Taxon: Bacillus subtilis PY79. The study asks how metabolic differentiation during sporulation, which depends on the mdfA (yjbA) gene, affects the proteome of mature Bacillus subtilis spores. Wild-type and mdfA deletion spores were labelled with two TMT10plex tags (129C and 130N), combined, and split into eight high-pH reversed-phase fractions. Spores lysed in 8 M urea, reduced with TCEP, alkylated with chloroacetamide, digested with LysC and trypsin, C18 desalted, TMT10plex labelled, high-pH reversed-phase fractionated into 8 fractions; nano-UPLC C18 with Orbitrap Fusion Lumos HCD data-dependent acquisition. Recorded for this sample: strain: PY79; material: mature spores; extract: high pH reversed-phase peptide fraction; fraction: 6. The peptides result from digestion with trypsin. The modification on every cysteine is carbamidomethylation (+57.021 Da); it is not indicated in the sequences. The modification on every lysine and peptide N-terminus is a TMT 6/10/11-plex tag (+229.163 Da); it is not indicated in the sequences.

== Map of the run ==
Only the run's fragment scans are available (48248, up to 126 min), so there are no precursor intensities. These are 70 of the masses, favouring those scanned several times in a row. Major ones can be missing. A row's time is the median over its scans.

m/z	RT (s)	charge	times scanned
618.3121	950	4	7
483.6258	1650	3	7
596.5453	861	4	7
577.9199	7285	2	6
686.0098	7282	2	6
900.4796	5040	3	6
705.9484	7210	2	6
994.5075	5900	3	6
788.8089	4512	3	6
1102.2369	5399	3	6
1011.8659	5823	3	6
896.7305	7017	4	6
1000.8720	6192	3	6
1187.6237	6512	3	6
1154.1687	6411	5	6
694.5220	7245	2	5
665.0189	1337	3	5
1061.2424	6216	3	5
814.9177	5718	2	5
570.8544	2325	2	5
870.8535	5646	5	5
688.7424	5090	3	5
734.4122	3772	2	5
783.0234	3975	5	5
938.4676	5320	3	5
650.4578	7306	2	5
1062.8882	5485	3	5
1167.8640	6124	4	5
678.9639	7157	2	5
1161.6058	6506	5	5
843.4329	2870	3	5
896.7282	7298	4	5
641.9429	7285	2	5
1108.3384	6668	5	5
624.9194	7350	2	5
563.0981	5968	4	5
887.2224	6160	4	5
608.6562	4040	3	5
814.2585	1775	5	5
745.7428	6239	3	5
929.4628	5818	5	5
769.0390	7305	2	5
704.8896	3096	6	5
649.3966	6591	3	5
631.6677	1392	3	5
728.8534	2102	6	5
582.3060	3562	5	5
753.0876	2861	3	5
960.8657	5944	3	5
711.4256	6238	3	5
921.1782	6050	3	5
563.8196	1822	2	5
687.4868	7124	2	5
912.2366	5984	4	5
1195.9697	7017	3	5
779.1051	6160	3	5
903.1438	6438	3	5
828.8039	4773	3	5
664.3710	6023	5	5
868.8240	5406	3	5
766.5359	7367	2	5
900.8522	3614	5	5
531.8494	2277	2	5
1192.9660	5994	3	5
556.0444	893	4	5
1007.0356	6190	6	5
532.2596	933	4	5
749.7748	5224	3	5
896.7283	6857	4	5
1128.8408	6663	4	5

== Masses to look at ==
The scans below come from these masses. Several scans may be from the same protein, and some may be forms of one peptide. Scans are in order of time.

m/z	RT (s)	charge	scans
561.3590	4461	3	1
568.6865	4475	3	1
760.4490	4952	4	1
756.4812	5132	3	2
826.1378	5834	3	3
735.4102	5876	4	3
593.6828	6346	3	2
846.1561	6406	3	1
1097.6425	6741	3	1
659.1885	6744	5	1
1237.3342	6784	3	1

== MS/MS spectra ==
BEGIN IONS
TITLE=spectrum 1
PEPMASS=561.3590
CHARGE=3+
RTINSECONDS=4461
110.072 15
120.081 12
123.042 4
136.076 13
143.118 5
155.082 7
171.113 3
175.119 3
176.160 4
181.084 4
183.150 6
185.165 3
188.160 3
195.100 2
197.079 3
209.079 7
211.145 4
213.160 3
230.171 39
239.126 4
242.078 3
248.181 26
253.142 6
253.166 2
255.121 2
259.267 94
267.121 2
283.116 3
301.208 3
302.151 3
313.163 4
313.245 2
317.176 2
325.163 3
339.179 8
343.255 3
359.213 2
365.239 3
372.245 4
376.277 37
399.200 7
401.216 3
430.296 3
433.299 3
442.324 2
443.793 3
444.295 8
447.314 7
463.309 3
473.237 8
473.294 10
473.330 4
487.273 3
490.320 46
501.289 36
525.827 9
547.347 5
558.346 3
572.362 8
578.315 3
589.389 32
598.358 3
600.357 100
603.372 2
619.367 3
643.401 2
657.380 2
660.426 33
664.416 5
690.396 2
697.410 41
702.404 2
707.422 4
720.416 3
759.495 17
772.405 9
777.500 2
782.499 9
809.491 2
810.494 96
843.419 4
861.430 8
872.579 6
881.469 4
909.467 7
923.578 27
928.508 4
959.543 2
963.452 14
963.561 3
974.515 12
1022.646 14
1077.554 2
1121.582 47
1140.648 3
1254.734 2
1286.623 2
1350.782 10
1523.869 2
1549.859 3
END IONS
Ion assignments:
mz,ion
600.357,b4
810.494,b6
490.320,y2
697.410,b5
230.171,cleaved tag
376.277,y1
501.289,b3
660.426,y4
589.389,y3
923.578,b7
759.495,y5
1022.646,b8
473.294,a3
782.499,a6
572.362,y3-NH3
872.579,y6
183.150,internal PI-CO
143.118,internal VA-CO
372.245,b2
211.145,internal PI
171.113,internal VA
301.208,b1
213.160,internal IV
185.165,internal IV-CO
643.401,y4-NH3
Best hit: AAEVPIIVAVNK (prob. 0.99)
Protein: Translation initiation factor IF-2 (infB, P17889)

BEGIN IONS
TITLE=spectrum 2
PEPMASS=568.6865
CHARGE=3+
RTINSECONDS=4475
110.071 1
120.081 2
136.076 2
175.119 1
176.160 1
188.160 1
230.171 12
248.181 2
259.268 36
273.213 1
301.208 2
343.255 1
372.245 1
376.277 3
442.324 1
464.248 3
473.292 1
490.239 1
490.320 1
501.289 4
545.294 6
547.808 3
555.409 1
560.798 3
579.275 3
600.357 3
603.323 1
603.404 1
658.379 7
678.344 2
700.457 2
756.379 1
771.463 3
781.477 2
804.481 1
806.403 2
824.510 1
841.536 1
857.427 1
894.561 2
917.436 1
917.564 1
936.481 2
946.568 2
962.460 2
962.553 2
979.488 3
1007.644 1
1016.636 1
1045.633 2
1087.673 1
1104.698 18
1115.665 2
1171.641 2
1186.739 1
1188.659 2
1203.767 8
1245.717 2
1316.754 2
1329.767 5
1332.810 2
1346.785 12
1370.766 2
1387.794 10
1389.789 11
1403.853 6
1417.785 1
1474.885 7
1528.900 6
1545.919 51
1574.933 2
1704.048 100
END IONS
Ion assignments: nothing assigned
Best hit: unidentified

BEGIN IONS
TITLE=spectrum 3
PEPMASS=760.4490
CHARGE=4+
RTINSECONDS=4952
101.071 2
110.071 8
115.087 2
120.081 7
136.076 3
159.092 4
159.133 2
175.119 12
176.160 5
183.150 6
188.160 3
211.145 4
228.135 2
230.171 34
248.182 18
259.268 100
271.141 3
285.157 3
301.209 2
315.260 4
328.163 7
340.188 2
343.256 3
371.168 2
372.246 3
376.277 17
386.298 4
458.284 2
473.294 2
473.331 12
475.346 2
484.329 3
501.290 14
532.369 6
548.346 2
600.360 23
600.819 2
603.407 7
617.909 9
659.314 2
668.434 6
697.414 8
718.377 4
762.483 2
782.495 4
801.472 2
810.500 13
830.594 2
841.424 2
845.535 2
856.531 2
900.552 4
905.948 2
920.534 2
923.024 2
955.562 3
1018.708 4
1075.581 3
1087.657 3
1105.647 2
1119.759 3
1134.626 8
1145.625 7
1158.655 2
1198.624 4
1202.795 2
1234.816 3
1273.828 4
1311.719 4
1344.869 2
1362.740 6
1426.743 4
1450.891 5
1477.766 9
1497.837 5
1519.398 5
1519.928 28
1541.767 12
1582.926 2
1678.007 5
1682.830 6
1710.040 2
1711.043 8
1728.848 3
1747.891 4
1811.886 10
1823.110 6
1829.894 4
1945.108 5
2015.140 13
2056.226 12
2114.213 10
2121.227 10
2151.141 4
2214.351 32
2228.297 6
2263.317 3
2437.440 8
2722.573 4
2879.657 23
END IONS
Ion assignments:
mz,ion
230.171,cleaved tag
600.360,b4
501.290,b3
2015.140,y14
810.500,b6
175.119,y1
2114.213,y15
697.414,b5
2437.440,y18
1145.625,y8
372.246,b2
923.024,y12++
1105.647,y16-NH3++
473.294,a3
301.209,b1
659.314,y6
Best hit: AAEVPIIVAVNKIDKESANPDR picked at isotope +2 (prob. 0.99)
Protein: Translation initiation factor IF-2 (infB, P17889)

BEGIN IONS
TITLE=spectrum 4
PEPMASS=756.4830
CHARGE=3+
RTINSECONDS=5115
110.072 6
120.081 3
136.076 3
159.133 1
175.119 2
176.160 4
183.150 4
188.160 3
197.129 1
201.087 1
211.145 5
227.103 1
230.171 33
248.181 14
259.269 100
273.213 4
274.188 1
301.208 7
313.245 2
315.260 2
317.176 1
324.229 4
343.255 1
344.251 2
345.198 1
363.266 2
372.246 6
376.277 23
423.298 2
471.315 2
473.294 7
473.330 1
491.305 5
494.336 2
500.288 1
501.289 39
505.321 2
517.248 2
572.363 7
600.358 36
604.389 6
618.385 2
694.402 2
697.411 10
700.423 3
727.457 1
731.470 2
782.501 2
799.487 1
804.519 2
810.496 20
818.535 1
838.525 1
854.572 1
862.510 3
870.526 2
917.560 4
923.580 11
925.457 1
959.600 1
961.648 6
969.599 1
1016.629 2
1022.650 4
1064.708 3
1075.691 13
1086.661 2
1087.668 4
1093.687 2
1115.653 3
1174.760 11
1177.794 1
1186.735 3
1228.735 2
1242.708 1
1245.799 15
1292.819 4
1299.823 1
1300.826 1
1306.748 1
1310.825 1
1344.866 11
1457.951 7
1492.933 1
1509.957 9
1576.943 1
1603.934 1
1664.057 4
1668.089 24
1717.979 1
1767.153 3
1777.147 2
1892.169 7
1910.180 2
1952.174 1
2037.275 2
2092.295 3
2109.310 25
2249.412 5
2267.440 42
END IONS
Compared with scan 1, this peptide measures about 585.37 Da heavier. The peaks in common include that scan's b2, b3, b4, b5, b6, b7, b8 and y1. Moved by the same mass: that scan's y2 to 1075.691 (y5 here), y3 to 1174.760 (y6 here), y4 to 1245.799 (y7 here), y5 to 1344.866 (y8 here), y6 to 1457.951 (y9 here).
Ion assignments:
mz,ion
2267.440,prec
501.289,b3
600.358,b4
230.171,cleaved tag
1668.089,y11
376.277,y1
810.496,b6
1245.799,y7
1075.691,y5
1344.866,y8
923.580,b7
1174.760,y6
697.411,b5
301.208,b1
473.294,a3
1892.169,b14
572.363,a4
1457.951,y9
961.648,y4
604.389,y3
372.246,b2
211.145,internal PI
491.305,y2
324.229,internal PII
273.213,a1
183.150,internal PI-CO
1664.057,b12
1022.650,b8
1767.153,y12
700.423,internal NKID
494.336,internal PIIVA
782.501,a6
344.251,a2
423.298,internal VPII
1777.147,b13
1093.687,b9
197.129,internal VP
201.087,internal AE
Best hit: AAEVPIIVAVNKIDK (prob. 0.99)
Protein: Translation initiation factor IF-2 (infB, P17889)

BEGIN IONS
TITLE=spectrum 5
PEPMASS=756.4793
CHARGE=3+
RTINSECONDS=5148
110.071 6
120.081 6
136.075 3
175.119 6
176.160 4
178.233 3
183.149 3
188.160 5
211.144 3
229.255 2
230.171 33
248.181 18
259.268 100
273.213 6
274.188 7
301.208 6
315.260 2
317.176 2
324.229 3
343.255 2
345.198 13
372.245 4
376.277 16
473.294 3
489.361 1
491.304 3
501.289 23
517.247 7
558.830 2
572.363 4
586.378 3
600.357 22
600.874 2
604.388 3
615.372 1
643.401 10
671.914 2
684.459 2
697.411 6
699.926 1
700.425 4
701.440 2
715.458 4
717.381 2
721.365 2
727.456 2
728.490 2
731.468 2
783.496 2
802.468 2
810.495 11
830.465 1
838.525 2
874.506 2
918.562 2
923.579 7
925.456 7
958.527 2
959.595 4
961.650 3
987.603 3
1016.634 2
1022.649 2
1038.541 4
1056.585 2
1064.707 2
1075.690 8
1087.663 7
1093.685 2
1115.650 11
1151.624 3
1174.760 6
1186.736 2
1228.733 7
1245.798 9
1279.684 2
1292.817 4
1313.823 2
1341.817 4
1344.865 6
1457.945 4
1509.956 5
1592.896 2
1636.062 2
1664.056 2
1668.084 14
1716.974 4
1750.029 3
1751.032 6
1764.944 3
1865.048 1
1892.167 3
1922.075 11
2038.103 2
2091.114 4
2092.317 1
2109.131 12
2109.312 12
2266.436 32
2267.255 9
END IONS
The same precursor as scan 4. The peaks in common include scan 4's y3, y4, y5, y6, y7, y8, y9 and y11.
Ion assignments:
mz,ion
230.171,cleaved tag
501.289,b3
600.357,b4
376.277,y1
1668.084,y11
810.495,b6
1245.798,y7
1075.690,y5
923.579,b7
1344.865,y8
301.208,b1
697.411,b5
1174.760,y6
273.213,a1
572.363,a4
700.425,internal NKID
1457.945,y9
372.245,b2
604.388,y3
586.378,y3-H2O
491.304,y2
473.294,a3
961.650,y4
324.229,internal PII
1892.167,b14
1022.649,b8
1664.056,b12
1093.685,b9
1636.062,a12
684.459,internal VNKI
Best hit: AAEVPIIVAVNKIDK (prob. 0.99)
Protein: Translation initiation factor IF-2 (infB, P17889)

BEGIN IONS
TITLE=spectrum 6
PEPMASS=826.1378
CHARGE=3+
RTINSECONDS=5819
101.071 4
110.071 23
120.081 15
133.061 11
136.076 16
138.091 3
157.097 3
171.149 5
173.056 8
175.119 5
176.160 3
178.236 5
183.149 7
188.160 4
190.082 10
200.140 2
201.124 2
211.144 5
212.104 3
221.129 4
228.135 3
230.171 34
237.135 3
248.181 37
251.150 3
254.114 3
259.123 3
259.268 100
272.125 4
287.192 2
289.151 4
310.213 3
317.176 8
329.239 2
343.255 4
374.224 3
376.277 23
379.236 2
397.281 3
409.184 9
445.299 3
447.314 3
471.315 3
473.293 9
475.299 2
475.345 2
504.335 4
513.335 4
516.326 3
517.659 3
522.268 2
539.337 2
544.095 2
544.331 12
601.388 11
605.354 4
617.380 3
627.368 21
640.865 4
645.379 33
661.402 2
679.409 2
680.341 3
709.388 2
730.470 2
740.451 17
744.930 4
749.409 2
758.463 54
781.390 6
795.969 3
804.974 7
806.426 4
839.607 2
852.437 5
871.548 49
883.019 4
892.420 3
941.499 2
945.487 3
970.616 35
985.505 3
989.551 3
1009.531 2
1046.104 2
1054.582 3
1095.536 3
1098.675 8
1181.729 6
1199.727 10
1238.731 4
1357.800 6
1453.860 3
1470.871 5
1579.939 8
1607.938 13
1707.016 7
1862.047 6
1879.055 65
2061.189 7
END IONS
Ion assignments:
mz,ion
1879.055,b17
758.463,b6
871.548,b7
970.616,b8
230.171,cleaved tag
645.379,b5
110.071,immonium H
627.368,b5-H2O
740.451,b6-H2O
1607.938,b14
544.331,b4
133.061,y1
1199.727,b10
190.082,y2
473.293,b3
409.184,internal HVGD
173.056,y2-NH3
1098.675,b9
1579.939,a14
1707.016,b15
183.149,internal PI-CO
1357.800,b12
211.144,internal PI
1470.871,b13
289.151,y3
1238.731,b11-H2O
101.071,immonium Q
272.125,y3-NH3
1453.860,b13-NH3
445.299,a3
237.135,internal HV
251.150,internal LH
310.213,internal PIV
228.135,internal VQ
157.097,internal VG
617.380,a5
374.224,b2
200.140,internal VQ-CO
287.192,b1
730.470,a6
Best hit: GSVATLLVQTGTLHVGDPIVVGN (prob. 0.99)
Protein: Translation initiation factor IF-2 (infB, P17889)

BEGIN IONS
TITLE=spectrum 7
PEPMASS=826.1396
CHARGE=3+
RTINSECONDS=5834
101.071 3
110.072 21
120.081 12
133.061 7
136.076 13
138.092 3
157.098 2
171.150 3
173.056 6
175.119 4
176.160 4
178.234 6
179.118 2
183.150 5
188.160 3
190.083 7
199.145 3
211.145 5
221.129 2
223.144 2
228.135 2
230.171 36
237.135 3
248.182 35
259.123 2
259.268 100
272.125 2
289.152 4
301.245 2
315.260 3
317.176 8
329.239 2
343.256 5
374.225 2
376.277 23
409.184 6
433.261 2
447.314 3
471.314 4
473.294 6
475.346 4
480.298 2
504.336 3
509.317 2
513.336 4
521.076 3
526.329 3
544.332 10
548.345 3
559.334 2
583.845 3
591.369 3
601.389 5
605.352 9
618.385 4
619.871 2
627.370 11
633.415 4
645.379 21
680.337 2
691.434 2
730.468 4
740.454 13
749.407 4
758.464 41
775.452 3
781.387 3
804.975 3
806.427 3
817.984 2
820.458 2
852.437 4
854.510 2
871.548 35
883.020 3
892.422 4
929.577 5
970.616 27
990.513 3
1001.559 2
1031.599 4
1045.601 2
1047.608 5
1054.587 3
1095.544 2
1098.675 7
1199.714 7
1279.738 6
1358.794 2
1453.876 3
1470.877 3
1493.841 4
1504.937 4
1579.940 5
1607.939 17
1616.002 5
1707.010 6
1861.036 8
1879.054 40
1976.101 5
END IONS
Same precursor as scan 6 and at about the same time. The peaks in common include scan 6's b10, b13, b14, b15, b17, y1, y2 and y3.
Ion assignments:
mz,ion
758.464,b6
1879.054,b17
230.171,cleaved tag
871.548,b7
970.616,b8
110.072,immonium H
645.379,b5
1607.939,b14
740.454,b6-H2O
627.370,b5-H2O
544.332,b4
1861.036,b17-H2O
190.083,y2
133.061,y1
1199.714,b10
1098.675,b9
173.056,y2-NH3
409.184,internal HVGD
473.294,b3
1707.010,b15
1976.101,b18
1579.940,a14
183.150,internal PI-CO
211.145,internal PI
730.468,a6
289.152,y3
171.150,internal VV-CO
237.135,internal HV
199.145,internal VV
101.071,immonium Q
1470.877,b13
157.098,internal VG
374.225,b2
228.135,internal VQ
820.458,prec-NH3+++
272.125,y3-NH3
Best hit: GSVATLLVQTGTLHVGDPIVVGN (prob. 0.99)
Protein: Translation initiation factor IF-2 (infB, P17889)

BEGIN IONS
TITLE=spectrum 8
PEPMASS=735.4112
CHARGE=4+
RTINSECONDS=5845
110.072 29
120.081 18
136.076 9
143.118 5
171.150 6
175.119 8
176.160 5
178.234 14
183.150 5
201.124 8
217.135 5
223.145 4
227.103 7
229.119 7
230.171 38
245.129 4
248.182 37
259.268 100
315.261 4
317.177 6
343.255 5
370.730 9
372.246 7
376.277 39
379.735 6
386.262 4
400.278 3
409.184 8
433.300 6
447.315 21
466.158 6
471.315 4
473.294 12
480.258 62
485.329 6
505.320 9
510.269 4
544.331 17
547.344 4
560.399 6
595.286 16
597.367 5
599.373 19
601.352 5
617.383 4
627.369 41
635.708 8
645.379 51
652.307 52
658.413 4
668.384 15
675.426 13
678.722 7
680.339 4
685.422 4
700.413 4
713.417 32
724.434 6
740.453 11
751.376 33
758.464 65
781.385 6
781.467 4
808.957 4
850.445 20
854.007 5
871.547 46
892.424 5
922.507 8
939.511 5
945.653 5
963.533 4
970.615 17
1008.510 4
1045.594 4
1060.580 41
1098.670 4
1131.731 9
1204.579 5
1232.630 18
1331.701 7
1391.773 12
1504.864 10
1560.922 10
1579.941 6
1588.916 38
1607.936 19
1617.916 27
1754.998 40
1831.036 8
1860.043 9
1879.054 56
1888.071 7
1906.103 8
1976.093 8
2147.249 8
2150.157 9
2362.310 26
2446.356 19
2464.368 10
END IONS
Compared with scan 7, the neutral mass is about 462.22 Da heavier. The peaks in common include that scan's b5, b6, b7, b8, b9, b14, b17 and b18. Moved by the same mass: scan 7's y1 to 595.286 (y5 here), y2 to 652.307 (y6 here), y3 to 751.376 (y7 here).
Ion assignments:
mz,ion
758.464,b6
480.258,y4
1879.054,b17
652.307,y6
645.379,b5
871.547,b7
1060.580,y10
627.369,b5-H2O
230.171,cleaved tag
751.376,y7
110.072,immonium H
850.445,y8
1607.936,b14
1232.630,y12
120.081,immonium F
544.331,b4
970.615,b8
595.286,y5
473.294,b3
740.453,b6-H2O
1976.093,b18
409.184,internal HVGD
175.119,y1
1331.701,y13
1579.941,a14
854.007,b15++
617.383,a5
963.533,y9
1098.670,b9
Best hit: GSVATLLVQTGTLHVGDPIVVGN(deam)TFGR (prob. 0.99)
Protein: Translation initiation factor IF-2 (infB, P17889)

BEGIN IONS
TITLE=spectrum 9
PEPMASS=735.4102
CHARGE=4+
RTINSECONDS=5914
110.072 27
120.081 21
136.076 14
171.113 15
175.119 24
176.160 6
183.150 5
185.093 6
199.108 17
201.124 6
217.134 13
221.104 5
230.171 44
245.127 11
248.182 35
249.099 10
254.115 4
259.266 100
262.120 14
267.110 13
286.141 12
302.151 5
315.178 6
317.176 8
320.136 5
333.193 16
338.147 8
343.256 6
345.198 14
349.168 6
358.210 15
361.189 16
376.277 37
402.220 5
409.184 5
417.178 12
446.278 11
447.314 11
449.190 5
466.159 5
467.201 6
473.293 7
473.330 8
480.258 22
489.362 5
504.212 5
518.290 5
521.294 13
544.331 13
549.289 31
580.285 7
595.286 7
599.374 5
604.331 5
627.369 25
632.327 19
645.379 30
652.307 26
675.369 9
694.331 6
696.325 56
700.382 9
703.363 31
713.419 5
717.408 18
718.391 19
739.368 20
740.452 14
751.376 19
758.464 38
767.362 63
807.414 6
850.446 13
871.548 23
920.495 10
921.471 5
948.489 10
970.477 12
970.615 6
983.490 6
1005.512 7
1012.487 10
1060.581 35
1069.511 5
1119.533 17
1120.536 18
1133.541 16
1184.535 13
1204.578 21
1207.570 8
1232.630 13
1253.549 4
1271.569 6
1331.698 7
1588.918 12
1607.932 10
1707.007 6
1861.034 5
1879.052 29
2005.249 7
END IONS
Same precursor as scan 8. Shared peaks include that scan's y4, y5, y6, y7, y8, y10, y12 and y13.
Ion assignments:
mz,ion
230.171,cleaved tag
758.464,b6
1060.581,y10
645.379,b5
1879.052,b17
110.072,immonium H
652.307,y6
627.369,b5-H2O
175.119,y1
871.548,b7
480.258,y4
120.081,immonium F
751.376,y7
740.452,b6-H2O
850.446,y8
1232.630,y12
544.331,b4
1607.932,b14
595.286,y5
1331.698,y13
473.293,b3
1707.007,b15
970.615,b8
1861.034,b17-H2O
409.184,internal HVGD
Best hit: GSVATLLVQTGTLHVGDPIVVGN(deam)TFGR (prob. 0.98)
Protein: Translation initiation factor IF-2 (infB, P17889)

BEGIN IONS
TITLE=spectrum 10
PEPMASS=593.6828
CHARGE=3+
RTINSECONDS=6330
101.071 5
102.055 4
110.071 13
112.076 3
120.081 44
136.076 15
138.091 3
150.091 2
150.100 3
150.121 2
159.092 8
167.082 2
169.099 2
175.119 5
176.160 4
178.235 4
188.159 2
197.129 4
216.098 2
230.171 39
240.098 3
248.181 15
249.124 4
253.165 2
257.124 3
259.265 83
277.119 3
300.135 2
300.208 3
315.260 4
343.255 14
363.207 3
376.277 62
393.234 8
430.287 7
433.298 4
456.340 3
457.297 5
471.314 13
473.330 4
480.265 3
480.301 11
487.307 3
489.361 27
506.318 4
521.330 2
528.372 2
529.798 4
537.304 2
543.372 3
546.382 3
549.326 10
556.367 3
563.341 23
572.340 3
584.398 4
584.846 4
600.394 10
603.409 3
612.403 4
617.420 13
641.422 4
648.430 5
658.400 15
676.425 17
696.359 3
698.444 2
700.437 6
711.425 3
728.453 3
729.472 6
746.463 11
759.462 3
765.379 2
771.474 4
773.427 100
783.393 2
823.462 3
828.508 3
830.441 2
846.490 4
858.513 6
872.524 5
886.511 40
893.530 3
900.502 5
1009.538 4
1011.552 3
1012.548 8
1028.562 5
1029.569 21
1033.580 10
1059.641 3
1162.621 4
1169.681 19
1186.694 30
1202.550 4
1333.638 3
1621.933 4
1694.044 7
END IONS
Ion assignments:
mz,ion
773.427,b5
376.277,y1
120.081,immonium F
886.511,b6
230.171,cleaved tag
489.361,y2
658.400,b4
343.255,b1
617.420,y3
746.463,y4
600.394,y3-NH3
1033.580,b7
430.287,b2
858.513,a6
101.071,immonium Q
315.260,a1
1162.621,b8
102.055,immonium E
543.372,b3
728.453,y4-H2O
893.530,y5
Best hit: LSLDDLFEQIK (prob. 0.99)
Protein: Translation initiation factor IF-2 (infB, P17889)

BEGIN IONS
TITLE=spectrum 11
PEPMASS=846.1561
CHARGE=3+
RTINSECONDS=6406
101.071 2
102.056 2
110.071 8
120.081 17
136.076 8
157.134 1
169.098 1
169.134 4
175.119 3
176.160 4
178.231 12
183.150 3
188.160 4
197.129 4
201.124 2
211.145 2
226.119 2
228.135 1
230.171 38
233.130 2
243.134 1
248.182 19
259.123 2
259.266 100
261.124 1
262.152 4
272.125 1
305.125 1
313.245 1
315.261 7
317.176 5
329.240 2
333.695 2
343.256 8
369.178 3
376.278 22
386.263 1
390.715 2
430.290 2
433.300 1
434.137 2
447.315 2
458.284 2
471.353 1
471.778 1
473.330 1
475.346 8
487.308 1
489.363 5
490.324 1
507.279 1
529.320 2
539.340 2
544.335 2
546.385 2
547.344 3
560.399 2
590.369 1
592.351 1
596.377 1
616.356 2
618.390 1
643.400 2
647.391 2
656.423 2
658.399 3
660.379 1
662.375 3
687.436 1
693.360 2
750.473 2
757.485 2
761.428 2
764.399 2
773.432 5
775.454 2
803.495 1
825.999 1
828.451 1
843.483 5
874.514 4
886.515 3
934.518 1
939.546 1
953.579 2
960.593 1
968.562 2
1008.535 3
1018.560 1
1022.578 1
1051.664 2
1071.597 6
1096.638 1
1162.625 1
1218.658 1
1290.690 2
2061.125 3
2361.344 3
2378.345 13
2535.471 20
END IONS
Ion assignments:
mz,ion
230.171,cleaved tag
376.278,y1
2535.471,prec
120.081,immonium F
343.256,b1
475.346,y2
315.261,a1
1071.597,b15-H2O++
773.432,b5
2061.125,b14
658.399,b4
886.515,b6
102.056,immonium E
1290.690,b9
647.391,y4
430.290,b2
775.454,y5
101.071,immonium Q
939.546,y12++
1162.625,b8
272.125,internal GDV
687.436,y8++
590.369,y3
Best hit: LSLDDLFEQIKQGDVK picked at isotope +1 (prob. 0.99)
Protein: Translation initiation factor IF-2 (infB, P17889)

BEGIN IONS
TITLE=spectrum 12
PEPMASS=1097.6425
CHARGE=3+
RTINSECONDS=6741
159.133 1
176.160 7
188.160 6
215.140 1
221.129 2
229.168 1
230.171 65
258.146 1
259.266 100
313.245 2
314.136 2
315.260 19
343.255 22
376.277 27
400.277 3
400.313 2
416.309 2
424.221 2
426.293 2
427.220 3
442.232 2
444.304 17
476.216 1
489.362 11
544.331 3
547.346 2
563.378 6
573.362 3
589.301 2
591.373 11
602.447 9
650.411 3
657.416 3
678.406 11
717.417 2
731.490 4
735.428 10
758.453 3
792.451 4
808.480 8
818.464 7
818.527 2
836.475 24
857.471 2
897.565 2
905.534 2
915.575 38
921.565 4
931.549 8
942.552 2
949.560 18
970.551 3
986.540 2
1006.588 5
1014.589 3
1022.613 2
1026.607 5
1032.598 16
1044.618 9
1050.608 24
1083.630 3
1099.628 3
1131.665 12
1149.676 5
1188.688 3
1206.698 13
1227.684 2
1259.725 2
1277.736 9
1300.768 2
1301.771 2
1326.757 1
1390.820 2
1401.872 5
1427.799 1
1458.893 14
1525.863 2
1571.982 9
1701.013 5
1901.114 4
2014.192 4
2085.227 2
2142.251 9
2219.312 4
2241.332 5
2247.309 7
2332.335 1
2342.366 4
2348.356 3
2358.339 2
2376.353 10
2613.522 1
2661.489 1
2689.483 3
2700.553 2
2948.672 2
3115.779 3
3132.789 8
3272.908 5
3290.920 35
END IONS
Ion assignments:
mz,ion
230.171,cleaved tag
915.575,y6
3290.920,prec
376.277,y1
1050.608,b8
836.475,b6
343.255,b1
315.260,a1
949.560,b7
444.304,b2
1032.598,b8-H2O
1458.893,y9
1206.698,b10
1131.665,b9-H2O
591.373,b3
678.406,b4
489.362,y2
735.428,b5
2376.353,b19
2142.251,y16
1044.618,y7
602.447,y3
1277.736,b11
1571.982,y10
808.480,a6
931.549,b7-H2O
2247.309,b18
818.464,b6-H2O
563.378,a3
1401.872,y8
1149.676,b9
1701.013,y11
2241.332,y17
1026.607,y7-H2O
1901.114,y13
2342.366,y18
2219.312,a18
2014.192,y14
731.490,y4
921.565,a7
2689.483,b22
2348.356,a19
573.362,b3-H2O
650.411,a4
427.220,internal PSEL
657.416,internal ELGK
1188.688,b19++
544.331,internal GKE
1390.820,b12
426.293,b2-H2O
1022.613,a8
2948.672,y24
2085.227,y15
416.309,a2
314.136,internal EPS
818.527,y5
2358.339,b19-H2O
2700.553,y22
942.552,y13-NH3++
717.417,b5-H2O
1259.725,b11-H2O
897.565,y6-H2O
2613.522,y21
215.140,internal TL
2661.489,a22
258.146,internal TVG
Best hit: ITFSGTLTVGALAEELGKEPSELIK (prob. 0.50); or ITFSGTLTVGALAEELGKEPSEIIK (prob. 0.50)
The I/L forms fit the peaks equally well.
Protein: Translation initiation factor IF-2 (infB, P17889)

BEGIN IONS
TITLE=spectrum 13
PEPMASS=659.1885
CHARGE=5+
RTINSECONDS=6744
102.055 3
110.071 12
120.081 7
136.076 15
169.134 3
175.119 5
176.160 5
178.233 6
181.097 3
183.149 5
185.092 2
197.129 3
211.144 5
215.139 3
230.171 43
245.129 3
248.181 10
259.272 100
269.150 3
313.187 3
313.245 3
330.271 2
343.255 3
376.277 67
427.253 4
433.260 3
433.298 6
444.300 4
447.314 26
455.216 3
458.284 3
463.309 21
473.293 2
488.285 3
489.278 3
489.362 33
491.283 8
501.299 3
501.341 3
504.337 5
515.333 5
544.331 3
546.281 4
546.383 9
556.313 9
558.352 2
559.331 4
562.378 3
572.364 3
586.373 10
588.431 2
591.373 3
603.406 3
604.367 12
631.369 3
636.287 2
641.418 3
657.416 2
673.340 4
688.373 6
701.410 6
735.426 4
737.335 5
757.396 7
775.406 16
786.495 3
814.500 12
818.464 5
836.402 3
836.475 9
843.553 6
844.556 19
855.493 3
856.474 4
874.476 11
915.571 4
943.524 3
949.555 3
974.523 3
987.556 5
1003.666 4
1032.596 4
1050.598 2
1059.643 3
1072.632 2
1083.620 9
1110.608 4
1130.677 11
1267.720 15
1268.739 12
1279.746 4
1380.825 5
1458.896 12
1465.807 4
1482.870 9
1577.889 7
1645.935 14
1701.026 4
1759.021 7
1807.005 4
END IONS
Ion assignments:
mz,ion
376.277,y1
230.171,cleaved tag
489.362,y2
1458.896,y9
836.475,b6
120.081,immonium F
818.464,b6-H2O
915.571,y6
735.426,b5
1701.026,y11
1032.596,b8-H2O
444.300,b2
102.055,immonium E
786.495,y10++
949.555,b7
313.187,internal GALA
343.255,b1
591.373,b3
544.331,internal GKE
657.416,internal ELGK
1050.598,b8
Best hit: ITFSGTLTVGALAEELGKEPSELIK picked at isotope +1 (prob. 0.50); or ITFSGTLTVGALAEELGKEPSEIIK picked at isotope +1 (prob. 0.50)
The I/L forms fit the peaks equally well.
Protein: Translation initiation factor IF-2 (infB, P17889)

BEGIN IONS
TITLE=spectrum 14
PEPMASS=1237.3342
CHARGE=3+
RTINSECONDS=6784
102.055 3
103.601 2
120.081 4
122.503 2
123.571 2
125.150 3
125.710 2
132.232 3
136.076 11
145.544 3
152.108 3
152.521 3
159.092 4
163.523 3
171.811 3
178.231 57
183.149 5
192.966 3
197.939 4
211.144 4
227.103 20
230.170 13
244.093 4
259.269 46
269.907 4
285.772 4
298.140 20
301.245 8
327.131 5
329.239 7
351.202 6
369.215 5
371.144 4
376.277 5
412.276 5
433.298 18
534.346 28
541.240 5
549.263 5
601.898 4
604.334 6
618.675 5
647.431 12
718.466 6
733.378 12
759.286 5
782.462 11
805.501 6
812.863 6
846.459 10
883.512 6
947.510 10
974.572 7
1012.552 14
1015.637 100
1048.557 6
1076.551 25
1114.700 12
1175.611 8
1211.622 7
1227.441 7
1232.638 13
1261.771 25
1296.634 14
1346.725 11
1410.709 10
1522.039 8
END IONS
Ion assignments:
mz,ion
1015.637,y8
534.346,y3
1076.551,b7
1261.771,y10
298.140,internal PEA
227.103,internal PE
433.298,y2
1012.552,b7-CH4SO
1296.634,b9
230.170,cleaved tag
1232.638,b9-CH4SO
647.431,y4
733.378,b4
1114.700,y9
782.462,b5-CH4SO
136.076,immonium Y
947.510,b6
846.459,b5
1175.611,b8-CH4SO
301.245,a1
329.239,b1
718.466,y5
805.501,y6
1048.557,a7
883.512,b6-CH4SO
604.334,b3
183.149,internal PL-CO
541.240,internal PEAWG
412.276,b2-CH4SO
376.277,y1
369.215,internal PLSA
159.092,immonium W
211.144,internal PL
244.093,internal GGE
120.081,immonium F
102.055,immonium E
Best hit: VM(ox)QELTEYGLVPEAWGGETIFVPLSALTGK (prob. 0.99)
Protein: Translation initiation factor IF-2 (infB, P17889)

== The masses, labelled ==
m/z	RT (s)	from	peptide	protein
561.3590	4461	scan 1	AAEVPIIVAVNK	infB
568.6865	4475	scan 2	unassigned	-
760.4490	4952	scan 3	AAEVPIIVAVNKIDKESANPDR picked at isotope +2	infB
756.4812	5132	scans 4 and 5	AAEVPIIVAVNKIDK	infB
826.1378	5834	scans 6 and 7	GSVATLLVQTGTLHVGDPIVVGN	infB
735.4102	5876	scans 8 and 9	GSVATLLVQTGTLHVGDPIVVGN(deam)TFGR	infB
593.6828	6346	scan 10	LSLDDLFEQIK	infB
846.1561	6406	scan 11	LSLDDLFEQIKQGDVK picked at isotope +1	infB
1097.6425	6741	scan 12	ITFSGTLTVGALAEELGKEPSELIK (I or L uncertain)	infB
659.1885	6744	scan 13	ITFSGTLTVGALAEELGKEPSELIK picked at isotope +1 (I or L uncertain)	infB
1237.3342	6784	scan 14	VM(ox)QELTEYGLVPEAWGGETIFVPLSALTGK	infB

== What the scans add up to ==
- Scans 1, 3, 4, 5, 6, 7, 8, 9, 10, 11, 12, 13 and 14: 9 peptides of Translation initiation factor IF-2 (infB, P17889). These scans cover residues 137-161, 316-367, 407-433 and 500-515 of its 716 residues.